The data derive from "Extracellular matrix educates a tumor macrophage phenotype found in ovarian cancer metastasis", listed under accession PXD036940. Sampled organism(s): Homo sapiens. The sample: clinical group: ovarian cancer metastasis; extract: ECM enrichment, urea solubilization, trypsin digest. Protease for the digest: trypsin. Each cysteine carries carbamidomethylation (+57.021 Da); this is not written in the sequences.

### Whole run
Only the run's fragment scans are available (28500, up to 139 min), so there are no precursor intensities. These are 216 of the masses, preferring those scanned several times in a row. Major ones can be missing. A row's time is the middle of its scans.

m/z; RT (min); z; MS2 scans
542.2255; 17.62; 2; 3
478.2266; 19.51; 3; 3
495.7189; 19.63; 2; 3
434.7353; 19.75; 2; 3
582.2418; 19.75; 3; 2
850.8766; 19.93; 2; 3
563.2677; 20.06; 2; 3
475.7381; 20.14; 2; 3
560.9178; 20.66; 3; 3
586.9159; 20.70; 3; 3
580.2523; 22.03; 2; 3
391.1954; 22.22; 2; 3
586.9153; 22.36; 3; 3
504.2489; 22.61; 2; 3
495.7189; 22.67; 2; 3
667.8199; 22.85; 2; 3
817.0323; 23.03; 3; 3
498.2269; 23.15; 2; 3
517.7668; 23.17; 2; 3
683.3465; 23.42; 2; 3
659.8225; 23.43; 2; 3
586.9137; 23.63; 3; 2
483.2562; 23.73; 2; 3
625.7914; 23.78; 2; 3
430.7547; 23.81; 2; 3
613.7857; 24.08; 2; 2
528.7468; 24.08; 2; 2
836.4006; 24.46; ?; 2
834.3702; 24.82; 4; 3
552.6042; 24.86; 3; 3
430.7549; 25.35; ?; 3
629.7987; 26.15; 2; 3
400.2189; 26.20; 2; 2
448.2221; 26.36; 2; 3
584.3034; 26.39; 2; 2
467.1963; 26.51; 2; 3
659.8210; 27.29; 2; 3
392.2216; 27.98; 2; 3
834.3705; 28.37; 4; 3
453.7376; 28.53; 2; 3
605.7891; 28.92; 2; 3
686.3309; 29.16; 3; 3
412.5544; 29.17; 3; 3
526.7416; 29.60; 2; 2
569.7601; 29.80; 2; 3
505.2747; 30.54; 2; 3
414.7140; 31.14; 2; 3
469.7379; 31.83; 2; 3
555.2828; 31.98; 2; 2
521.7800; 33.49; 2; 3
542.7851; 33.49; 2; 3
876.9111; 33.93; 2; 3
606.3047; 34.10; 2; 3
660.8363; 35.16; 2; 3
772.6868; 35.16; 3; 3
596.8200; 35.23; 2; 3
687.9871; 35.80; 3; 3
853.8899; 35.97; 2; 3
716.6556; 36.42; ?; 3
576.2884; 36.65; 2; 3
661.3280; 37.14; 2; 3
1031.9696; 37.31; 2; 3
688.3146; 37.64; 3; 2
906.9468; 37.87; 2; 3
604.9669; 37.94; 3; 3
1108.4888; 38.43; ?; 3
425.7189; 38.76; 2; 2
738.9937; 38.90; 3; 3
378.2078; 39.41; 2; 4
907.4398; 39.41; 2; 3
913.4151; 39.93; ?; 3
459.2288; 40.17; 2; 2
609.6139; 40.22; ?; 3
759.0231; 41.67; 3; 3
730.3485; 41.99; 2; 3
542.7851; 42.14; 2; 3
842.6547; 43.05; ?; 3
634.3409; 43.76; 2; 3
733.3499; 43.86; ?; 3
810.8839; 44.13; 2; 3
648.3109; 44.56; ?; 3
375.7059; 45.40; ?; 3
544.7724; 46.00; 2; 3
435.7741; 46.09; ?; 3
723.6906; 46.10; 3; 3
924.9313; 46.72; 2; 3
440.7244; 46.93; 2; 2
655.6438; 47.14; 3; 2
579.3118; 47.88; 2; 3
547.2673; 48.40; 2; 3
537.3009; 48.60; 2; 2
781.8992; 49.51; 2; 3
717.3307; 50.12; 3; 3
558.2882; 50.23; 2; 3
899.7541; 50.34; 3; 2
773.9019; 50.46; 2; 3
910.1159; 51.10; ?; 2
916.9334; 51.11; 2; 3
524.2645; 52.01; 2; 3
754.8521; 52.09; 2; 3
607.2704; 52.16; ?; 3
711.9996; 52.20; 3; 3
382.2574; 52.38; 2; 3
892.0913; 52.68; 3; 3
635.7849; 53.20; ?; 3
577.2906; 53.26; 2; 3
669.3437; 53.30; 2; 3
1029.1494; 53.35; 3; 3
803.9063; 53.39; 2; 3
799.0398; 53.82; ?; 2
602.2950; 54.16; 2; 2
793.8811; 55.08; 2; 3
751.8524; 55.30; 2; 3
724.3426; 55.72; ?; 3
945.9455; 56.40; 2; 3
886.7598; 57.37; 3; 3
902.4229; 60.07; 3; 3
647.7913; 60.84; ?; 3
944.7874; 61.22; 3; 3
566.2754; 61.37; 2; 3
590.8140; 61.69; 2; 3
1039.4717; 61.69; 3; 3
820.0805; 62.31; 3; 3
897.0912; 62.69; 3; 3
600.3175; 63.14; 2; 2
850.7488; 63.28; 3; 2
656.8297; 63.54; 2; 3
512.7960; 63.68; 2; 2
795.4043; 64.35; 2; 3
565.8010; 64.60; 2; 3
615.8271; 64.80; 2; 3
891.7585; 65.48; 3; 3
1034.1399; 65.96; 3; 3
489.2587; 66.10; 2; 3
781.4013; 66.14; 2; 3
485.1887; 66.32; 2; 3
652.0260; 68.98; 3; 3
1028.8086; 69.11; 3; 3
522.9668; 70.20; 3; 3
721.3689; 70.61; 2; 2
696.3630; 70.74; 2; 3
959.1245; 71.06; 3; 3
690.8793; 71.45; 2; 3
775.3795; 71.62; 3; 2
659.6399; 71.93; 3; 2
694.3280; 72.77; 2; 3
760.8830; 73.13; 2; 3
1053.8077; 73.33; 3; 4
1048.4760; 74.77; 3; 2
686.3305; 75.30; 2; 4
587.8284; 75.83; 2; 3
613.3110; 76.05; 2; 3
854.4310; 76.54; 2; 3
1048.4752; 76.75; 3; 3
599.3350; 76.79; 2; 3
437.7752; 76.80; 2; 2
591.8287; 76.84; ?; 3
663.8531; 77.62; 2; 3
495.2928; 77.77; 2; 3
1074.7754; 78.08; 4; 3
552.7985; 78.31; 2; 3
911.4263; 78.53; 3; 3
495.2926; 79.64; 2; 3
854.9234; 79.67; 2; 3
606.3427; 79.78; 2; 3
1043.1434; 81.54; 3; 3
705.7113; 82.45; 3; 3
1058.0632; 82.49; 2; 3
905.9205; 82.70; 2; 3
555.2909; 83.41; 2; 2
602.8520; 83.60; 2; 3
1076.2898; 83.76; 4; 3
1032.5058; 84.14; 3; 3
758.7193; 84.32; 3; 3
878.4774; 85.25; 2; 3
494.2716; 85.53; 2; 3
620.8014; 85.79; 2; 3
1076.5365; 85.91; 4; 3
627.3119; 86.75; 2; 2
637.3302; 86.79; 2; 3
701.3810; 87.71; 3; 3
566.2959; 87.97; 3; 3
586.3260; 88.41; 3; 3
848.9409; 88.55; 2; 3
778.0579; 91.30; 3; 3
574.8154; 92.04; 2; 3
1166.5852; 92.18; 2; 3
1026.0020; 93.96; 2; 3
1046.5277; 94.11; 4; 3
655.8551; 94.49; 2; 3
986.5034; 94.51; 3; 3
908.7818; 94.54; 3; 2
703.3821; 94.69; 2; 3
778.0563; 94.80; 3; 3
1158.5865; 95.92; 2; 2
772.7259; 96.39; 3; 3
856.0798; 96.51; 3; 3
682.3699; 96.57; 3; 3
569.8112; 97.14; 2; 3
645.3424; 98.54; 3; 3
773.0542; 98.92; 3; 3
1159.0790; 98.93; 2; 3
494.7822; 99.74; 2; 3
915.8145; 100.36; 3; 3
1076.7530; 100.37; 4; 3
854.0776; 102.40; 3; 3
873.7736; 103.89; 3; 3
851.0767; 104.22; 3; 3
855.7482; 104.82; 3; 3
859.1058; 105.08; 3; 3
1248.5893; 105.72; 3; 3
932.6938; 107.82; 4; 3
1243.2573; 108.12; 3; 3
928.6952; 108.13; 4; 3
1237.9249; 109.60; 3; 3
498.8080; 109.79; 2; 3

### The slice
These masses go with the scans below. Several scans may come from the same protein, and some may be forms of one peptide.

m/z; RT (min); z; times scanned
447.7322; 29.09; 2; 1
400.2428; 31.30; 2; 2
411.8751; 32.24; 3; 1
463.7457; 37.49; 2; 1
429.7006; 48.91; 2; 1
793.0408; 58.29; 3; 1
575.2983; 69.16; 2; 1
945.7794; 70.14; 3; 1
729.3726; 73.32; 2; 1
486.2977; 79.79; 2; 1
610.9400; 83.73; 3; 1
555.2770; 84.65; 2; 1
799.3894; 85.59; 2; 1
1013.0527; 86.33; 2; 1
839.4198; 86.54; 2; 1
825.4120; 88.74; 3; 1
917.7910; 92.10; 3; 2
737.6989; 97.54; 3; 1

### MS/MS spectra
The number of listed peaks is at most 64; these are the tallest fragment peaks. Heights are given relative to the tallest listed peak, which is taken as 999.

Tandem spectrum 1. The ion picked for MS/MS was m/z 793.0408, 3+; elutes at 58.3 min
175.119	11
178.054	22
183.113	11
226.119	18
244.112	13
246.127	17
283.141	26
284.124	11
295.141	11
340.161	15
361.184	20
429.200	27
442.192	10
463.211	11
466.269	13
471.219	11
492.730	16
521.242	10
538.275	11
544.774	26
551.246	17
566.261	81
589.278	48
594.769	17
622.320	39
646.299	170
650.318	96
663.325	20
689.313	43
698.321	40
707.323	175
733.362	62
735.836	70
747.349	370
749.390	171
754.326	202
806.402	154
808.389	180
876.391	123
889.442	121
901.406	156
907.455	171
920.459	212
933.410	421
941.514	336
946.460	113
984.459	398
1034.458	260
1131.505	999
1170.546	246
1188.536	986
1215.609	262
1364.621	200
Fragment ions: 175.119 y1 +R | 361.184 y3 +GE | 589.278 y5 +PM | 295.141 y5(2+) | 646.299 y6 +G | 747.349 y7 +T | 876.391 y8 +E | 933.410 y9 +G | 1034.458 y10 +T | 1131.505 y11 +P | 566.261 y11(2+) | 1188.536 y12 +G | 594.769 y12(2+) | 707.323 y14(2+) +PQ | 735.836 y15(2+) +G | 442.192 b5 | 808.389 b9 | 907.455 b10 +V | 698.321 y14-H2O(2+) | 521.242 b6-H2O | 889.442 b10-H2O | 946.460 b11-H2O | 226.119 internal PQ | 283.141 internal GPQ | 284.124 internal GP(+15.99)P(+15.99) | 340.161 internal GPQG | 466.269 internal PP(+15.99)GVV | 551.246 internal P(+15.99)P(+15.99)GPP(+15.99)G
Call: TGP(+15.99)P(+15.99)GPP(+15.99)GVVGPQGPTGETGPMGER - 65%

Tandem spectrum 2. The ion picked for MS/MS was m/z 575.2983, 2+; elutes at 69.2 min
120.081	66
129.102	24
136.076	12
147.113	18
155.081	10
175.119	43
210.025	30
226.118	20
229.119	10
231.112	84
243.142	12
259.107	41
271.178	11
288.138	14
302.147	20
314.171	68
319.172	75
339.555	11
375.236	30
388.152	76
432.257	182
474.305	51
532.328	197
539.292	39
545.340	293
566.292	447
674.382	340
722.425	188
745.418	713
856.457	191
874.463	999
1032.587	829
Fragment ions: 175.119 y1 +R | 319.172 y3 +SG | 432.257 y4 +L | 545.340 y5 +L | 674.382 y6 +E | 745.418 y7 +A | 874.463 y8 +E | 302.147 y3-NH3 | 856.457 y8-H2O | 259.107 b2-NH3 | 388.152 b3-NH3 | 566.292 parent-H2O(2+) | 314.171 internal AEL | 120.081 imm F
Call: QFEAELLSGR - 99%

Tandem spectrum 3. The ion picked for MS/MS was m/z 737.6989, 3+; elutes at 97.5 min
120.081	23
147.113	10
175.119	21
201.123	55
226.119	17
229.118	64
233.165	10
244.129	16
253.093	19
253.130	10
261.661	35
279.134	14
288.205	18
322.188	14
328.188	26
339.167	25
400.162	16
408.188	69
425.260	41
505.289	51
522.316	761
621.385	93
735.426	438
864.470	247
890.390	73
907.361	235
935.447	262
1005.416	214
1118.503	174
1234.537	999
Fragment ions: 175.119 y1 +R | 288.205 y2 +L | 425.260 y3 +H | 522.316 y4 +P | 261.661 y4(2+) | 621.385 y5 +V | 735.426 y6 +N | 864.470 y7 +E | 229.118 b2 +DL | 328.188 b3 +V | 1234.537 b11 | 505.289 y4-NH3 | 201.123 a2 | 253.093 internal HD | 400.162 internal FHD | 120.081 imm F
Call: DLVAFHDFSSDLENVPHLR - 99%

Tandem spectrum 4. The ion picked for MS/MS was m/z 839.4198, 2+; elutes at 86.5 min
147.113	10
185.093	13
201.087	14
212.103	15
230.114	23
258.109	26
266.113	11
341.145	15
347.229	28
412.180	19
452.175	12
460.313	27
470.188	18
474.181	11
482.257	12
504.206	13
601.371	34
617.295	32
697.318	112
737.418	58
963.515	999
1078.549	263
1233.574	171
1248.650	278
Fragment ions: 147.113 y1 +K | 347.229 y3 +SI | 460.313 y4 +L | 737.418 y6 +NY | 963.515 y8 +PE | 482.257 y8(2+) | 1078.549 y9 +D | 1248.650 y11 +GL | 230.114 b2 +QT | 212.103 b2-H2O | 412.180 b4-H2O | 470.188 b5-NH3 | 697.318 b7-H2O | 201.087 internal AE | 258.109 internal AEG | 341.145 internal PEN | 504.206 internal PENY | 617.295 internal PENYL
Call: QTAEGLDPENYLSIK - 99%

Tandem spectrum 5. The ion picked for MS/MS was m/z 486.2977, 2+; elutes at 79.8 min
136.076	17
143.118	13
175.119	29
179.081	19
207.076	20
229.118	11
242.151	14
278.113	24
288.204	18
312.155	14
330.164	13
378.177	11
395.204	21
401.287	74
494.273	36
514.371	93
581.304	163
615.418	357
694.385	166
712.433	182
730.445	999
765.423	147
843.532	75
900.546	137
Fragment ions: 175.119 y1 +R | 288.204 y2 +I | 401.287 y3 +L | 514.371 y4 +L | 615.418 y5 +T | 730.445 y6 +D | 843.532 y7 +I | 900.546 y8 +G | 242.151 b3 +AGI | 712.433 y6-H2O | 229.118 internal ID | 312.155 internal IDT-H2O | 330.164 internal IDT
Call: AGIDTLLIR - 99%

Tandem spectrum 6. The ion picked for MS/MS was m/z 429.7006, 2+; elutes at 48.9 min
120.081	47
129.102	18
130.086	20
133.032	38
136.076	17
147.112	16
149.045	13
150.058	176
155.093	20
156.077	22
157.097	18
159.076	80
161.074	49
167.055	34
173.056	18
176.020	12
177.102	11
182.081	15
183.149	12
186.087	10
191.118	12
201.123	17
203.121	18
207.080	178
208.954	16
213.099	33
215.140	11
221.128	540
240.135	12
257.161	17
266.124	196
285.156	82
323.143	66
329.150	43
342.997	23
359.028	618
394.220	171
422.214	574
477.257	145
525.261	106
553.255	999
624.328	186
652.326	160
Fragment ions: 150.058 y1 +M | 207.080 y2 +G | 266.124 b2 +HQ | 323.143 b3 +G | 422.214 b4 +V | 553.255 b5 +M | 652.326 b6 +V | 394.220 a4 | 525.261 a5 | 624.328 a6 | 129.102 internal GV-CO | 157.097 internal GV | 186.087 internal QG | 285.156 internal QGV
Call: HQGVMVGM - 99%

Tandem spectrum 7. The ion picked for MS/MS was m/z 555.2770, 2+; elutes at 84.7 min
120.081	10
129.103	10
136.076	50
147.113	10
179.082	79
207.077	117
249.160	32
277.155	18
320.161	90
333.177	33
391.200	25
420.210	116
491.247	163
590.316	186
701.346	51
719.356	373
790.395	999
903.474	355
Fragment ions: 147.113 y1 +K | 333.177 y3 +GE | 420.210 y4 +S | 491.247 y5 +A | 590.316 y6 +V | 719.356 y7 +E | 790.395 y8 +A | 903.474 y9 +L | 207.077 b1 +(+43.01)-Y | 320.161 b2 +L | 391.200 b3 +A | 129.103 y1-H2O | 701.346 y7-H2O | 179.082 a1 | 136.076 imm Y
Call: (+43.01)-YLAEVASGEK - 85%

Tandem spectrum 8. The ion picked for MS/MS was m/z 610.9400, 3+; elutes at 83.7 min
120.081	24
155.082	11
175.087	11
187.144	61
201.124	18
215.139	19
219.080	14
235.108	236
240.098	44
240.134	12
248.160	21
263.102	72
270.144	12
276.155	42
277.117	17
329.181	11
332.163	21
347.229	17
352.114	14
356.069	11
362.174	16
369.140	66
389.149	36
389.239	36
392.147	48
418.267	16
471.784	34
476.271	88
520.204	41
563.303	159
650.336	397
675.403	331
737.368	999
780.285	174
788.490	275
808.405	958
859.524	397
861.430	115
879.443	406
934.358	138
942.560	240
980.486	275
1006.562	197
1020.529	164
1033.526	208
Fragment ions: 276.155 y2 +EK | 389.239 y3 +L | 476.271 y4 +S | 563.303 y5 +S | 650.336 y6 +S | 737.368 y7 +S | 808.405 y8 +A | 879.443 y9 +A | 980.486 y10 +T | 263.102 b2 +DF | 392.147 b3 +E | 520.204 b4 +Q | 780.285 b6 +EM | 861.430 y9-H2O | 934.358 b8-H2O | 235.108 a2 | 201.124 internal SL | 277.117 internal FE | 389.149 internal QEM | 120.081 imm F
Call: DFEQEMATAASSSSLEK - 99%

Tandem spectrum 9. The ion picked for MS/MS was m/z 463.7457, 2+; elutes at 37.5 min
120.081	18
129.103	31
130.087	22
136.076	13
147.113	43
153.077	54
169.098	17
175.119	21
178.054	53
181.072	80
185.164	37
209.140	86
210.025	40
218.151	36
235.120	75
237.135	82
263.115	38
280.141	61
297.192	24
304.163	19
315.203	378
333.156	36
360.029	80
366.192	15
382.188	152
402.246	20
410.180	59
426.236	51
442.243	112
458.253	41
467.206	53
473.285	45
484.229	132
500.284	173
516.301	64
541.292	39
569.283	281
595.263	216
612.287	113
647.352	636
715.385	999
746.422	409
Fragment ions: 147.113 y1 +K | 218.151 y2 +A | 315.203 y3 +P | 500.284 y5 +GQ | 647.352 y6 +F | 746.422 y7 +V | 181.072 b1 +(+43.01)-H | 280.141 b2 +V | 484.229 b4 +FG | 612.287 b5 +Q | 129.103 y1-H2O | 130.087 y1-NH3 | 297.192 y3-H2O | 426.236 y4-NH3 | 595.263 b5-NH3 | 153.077 a1 | 169.098 internal PA | 333.156 internal FGQ | 120.081 imm F
Call: (+43.01)-HVFGQPAK - 90%

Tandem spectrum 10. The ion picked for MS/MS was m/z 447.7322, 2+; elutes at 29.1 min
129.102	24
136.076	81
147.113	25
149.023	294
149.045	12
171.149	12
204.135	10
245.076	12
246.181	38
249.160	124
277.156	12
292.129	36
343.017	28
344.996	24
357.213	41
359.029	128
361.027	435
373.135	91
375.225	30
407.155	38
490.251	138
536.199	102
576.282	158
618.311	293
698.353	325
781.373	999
Fragment ions: 147.113 y1 +K | 246.181 y2 +V | 375.225 y3 +E | 490.251 y4 +D | 618.311 y5 +Q | 781.373 y6 +Y | 277.156 b2 +IY | 129.102 y1-H2O | 357.213 y3-H2O | 249.160 a2 | 245.076 internal DE | 292.129 internal YQ | 373.135 internal QDE | 407.155 internal YQD | 536.199 internal YQDE | 136.076 imm Y
Call: IYQDEVK - 99%

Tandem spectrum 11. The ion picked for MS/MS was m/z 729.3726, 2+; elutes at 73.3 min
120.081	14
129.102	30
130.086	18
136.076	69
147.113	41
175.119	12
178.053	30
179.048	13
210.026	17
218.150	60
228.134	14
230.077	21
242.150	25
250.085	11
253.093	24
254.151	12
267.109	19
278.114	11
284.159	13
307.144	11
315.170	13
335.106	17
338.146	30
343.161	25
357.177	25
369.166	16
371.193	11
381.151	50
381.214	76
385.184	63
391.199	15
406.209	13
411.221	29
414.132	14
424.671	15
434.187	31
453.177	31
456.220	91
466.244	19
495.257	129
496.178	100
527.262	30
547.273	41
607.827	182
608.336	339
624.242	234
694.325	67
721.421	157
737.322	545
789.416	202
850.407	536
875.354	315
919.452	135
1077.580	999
Fragment ions: 147.113 y1 +K | 218.150 y2 +A | 381.214 y3 +Y | 495.257 y4 +N | 608.336 y5 +L | 721.421 y6 +L | 607.827 y10(2+) | 381.151 b3 +(+43.01)-AEH | 496.178 b4 +D | 624.242 b5 +Q | 737.322 b6 +L | 369.166 b6(2+) | 850.407 b7 +L | 129.102 y1-H2O | 130.086 y1-NH3 | 228.134 internal LN | 242.150 internal QL | 253.093 internal HD | 267.109 internal EH | 278.114 internal NY | 357.177 internal DQL | 391.199 internal LNY | 136.076 imm Y
Call: (+43.01)-AEHDQLLLNYAK - 90%

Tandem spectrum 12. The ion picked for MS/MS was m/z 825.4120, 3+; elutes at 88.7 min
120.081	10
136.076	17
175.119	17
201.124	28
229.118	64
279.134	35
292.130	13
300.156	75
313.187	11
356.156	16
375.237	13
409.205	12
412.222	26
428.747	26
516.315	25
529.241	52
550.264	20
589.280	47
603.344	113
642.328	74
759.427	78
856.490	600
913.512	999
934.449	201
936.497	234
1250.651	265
Fragment ions: 175.119 y1 +R | 516.315 y4 +IVE | 603.344 y5 +S | 856.490 y8 +PGV | 428.747 y8(2+) | 913.512 y9 +G | 229.118 b2 +LD | 529.241 b4 +HY | 642.328 b5 +L | 201.124 a2 | 136.076 imm Y
Call: LDHYLYEAEEANLGPGVSIVER - 90%

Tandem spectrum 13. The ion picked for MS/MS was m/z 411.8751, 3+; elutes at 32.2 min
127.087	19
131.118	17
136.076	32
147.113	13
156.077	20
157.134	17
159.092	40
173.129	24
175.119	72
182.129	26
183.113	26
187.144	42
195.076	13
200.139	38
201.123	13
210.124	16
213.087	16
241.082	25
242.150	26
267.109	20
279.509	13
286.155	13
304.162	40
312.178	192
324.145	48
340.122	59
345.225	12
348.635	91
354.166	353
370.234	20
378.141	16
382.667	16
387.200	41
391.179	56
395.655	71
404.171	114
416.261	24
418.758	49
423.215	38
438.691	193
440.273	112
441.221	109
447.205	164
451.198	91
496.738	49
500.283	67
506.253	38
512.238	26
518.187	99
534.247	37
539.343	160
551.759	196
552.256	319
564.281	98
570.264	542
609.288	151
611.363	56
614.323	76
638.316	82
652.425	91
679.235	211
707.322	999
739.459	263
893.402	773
Fragment ions: 175.119 y1 +R | 312.178 y2 +H | 441.221 y3 +E | 570.264 y4 +E | 707.322 y5 +H | 354.166 y5(2+) | 893.402 y6 +W | 447.205 y6(2+) | 496.738 y7(2+) +V | 242.150 b2 +IQ | 423.215 y3-H2O | 552.256 y4-H2O | 438.691 y6-NH3(2+) | 551.759 y8-H2O(2+) | 267.109 internal HE | 286.155 internal VW | 324.145 internal WH | 159.092 imm W
Call: IQVWHEEHR - 99%

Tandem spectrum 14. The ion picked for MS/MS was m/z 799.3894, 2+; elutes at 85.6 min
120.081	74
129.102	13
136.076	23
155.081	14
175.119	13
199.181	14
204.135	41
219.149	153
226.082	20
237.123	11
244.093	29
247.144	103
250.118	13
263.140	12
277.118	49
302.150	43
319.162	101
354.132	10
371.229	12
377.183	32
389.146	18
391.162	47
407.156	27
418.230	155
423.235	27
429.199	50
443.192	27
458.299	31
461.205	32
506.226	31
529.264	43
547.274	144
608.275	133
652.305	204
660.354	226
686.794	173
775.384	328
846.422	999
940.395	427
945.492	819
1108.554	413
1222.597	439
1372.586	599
Fragment ions: 204.135 y2 +GK | 319.162 y3 +D | 418.230 y4 +V | 547.274 y5 +E | 660.354 y6 +I | 775.384 y7 +D | 846.422 y8 +A | 945.492 y9 +V | 1108.554 y10 +Y | 1222.597 y11 +N | 247.144 b2 +VF | 129.102 y1-H2O | 529.264 y5-H2O | 219.149 a2 | 226.082 internal EN-H2O | 244.093 internal EN | 263.140 internal YV | 277.118 internal FE | 377.183 internal NYV | 389.146 internal ENY-H2O | 391.162 internal FEN | 407.156 internal ENY | 429.199 internal ADIE | 506.226 internal ENYV | 120.081 imm F | 136.076 imm Y
Call: VFENYVADIEVDGK - 99%

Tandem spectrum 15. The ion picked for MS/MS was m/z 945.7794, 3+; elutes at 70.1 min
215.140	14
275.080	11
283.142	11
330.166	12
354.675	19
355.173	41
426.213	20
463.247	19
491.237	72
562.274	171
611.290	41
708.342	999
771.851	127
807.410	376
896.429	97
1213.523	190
Fragment ions: 355.173 y3 +HAQ | 426.213 y4 +A | 611.290 y6 +GQ | 708.342 y7 +P | 354.675 y7(2+) | 807.410 y8 +V | 330.166 b3 +IES | 1213.523 b12 | 771.851 b15(2+) +TLD | 896.429 y17-NH3(2+) | 215.140 a2 | 275.080 internal NC | 283.142 internal PGQ | 491.237 internal PGQAH | 562.274 internal PGQAHA
Call: IESSSSHVAEGETLDLNCVVPGQAHAQ - 90%

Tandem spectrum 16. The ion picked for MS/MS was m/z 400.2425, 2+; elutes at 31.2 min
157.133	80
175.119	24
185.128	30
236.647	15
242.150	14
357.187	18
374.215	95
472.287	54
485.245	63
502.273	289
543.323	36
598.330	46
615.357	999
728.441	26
Fragment ions: 175.119 y1 +R | 374.215 y3 +QA | 502.273 y4 +Q | 615.357 y5 +L | 728.441 y6 +I | 185.128 b2 +AI | 357.187 y3-NH3 | 485.245 y4-NH3 | 598.330 y5-NH3 | 157.133 a2 | 242.150 internal LQ
Call: AILQQAR - 99%

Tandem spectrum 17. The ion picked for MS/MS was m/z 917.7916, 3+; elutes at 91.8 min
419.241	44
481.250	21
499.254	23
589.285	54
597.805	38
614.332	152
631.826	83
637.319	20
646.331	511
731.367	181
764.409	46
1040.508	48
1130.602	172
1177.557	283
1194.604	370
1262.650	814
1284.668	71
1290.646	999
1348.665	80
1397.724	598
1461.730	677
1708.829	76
Fragment ions: 419.241 y3 +PFR | 1194.604 y10 | 597.805 y10(2+) | 646.331 y11(2+) +P | 1348.665 y12 +G | 1461.730 y13 +P(+15.99) | 731.367 y13(2+) | 481.250 b5 | 764.409 b8 +P(+15.99)GL | 1177.557 b13 | 589.285 b13(2+) | 1290.646 b14 +L | 1130.602 y10-CH4SO | 614.332 y11-CH4SO(2+) | 1397.724 y13-CH4SO | 637.319 b14-NH3(2+) | 1262.650 a14
Call: GP(+15.99)PGRP(+15.99)GLP(+15.99)GADGLP(+15.99)GPP(+15.99)GTM(+15.99)LMLPFR - 30%

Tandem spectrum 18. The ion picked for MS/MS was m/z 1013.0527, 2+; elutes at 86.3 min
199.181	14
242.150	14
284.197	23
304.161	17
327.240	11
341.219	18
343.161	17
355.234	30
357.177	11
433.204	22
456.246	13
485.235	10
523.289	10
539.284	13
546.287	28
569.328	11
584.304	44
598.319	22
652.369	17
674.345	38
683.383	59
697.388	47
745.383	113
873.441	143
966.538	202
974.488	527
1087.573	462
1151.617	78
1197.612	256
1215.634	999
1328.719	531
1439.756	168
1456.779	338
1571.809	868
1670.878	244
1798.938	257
Fragment ions: 304.161 y2 +ER | 433.204 y3 +E | 546.287 y4 +L | 674.345 y5 +Q | 745.383 y6 +A | 873.441 y7 +Q | 974.488 y8 +T | 1087.573 y9 +L | 1215.634 y10 +Q | 1328.719 y11 +I | 1456.779 y12 +Q | 1571.809 y13 +D | 1670.878 y14 +V | 1798.938 y16 +GA | 284.197 b3 +IIG | 355.234 b4 +A | 569.328 b6 +VD | 697.388 b7 +Q | 1197.612 y10-H2O | 1439.756 y12-NH3 | 199.181 a2 | 327.240 a4 | 242.150 internal QI | 341.219 internal IGAV | 343.161 internal VDQ | 357.177 internal DQI | 456.246 internal VDQI | 485.235 internal DQIQ
Call: IIGAVDQIQLTQAQLEER - 99%

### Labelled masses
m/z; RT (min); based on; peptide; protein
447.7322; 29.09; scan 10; IYQDEVK; CAVIN1
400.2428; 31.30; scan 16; AILQQAR; COL5A1 (or a close relative)
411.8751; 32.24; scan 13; IQVWHEEHR; MSN
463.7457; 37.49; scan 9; (+43.01)-HVFGQPAK; CORO1A
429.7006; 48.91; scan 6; HQGVMVGM; ACTG1 (or a close relative)
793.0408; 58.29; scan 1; TGP(+15.99)P(+15.99)GPP(+15.99)GVVGPQGPTGETGPMGER (uncertain); COL5A1, if the peptide is right
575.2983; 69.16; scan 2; QFEAELLSGR; PDXK
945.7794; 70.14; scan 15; IESSSSHVAEGETLDLNCVVPGQAHAQ; HSPG2
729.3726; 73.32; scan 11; (+43.01)-AEHDQLLLNYAK; LMNB1
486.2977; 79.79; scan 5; AGIDTLLIR; HSPG2
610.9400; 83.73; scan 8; DFEQEMATAASSSSLEK; ACTG1 (or a close relative)
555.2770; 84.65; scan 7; (+43.01)-YLAEVASGEK; YWHAH
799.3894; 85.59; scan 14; VFENYVADIEVDGK; RHOA (or a close relative)
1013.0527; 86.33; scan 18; IIGAVDQIQLTQAQLEER; CAVIN1
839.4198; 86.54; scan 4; QTAEGLDPENYLSIK; NID2
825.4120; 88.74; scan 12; LDHYLYEAEEANLGPGVSIVER; LAMB1
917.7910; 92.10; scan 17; GP(+15.99)PGRP(+15.99)GLP(+15.99)GADGLP(+15.99)GPP(+15.99)GTM(+15.99)LMLPFR (only a guess); COL5A1 (or a close relative), if the peptide is right
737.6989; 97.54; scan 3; DLVAFHDFSSDLENVPHLR; PRELP

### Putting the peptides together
- Scans 5 and 15: 2 peptides of Basement membrane-specific heparan sulfate proteoglycan core protein (HSPG2, P98160). These scans cover residues 1082-1090 and 2731-2757 of its 4391 residues.
- Scans 6 and 8: 2 peptides of Actin, cytoplasmic 2 (ACTG1, P63261). These scans cover residues 40-47 and 222-238 of its 375 residues. Each could also come from a close relative.
- Scans 10 and 18: 2 peptides of Caveolae-associated protein 1 (CAVIN1, Q6NZI2). These scans cover residues 61-78 and 155-161 of its 390 residues.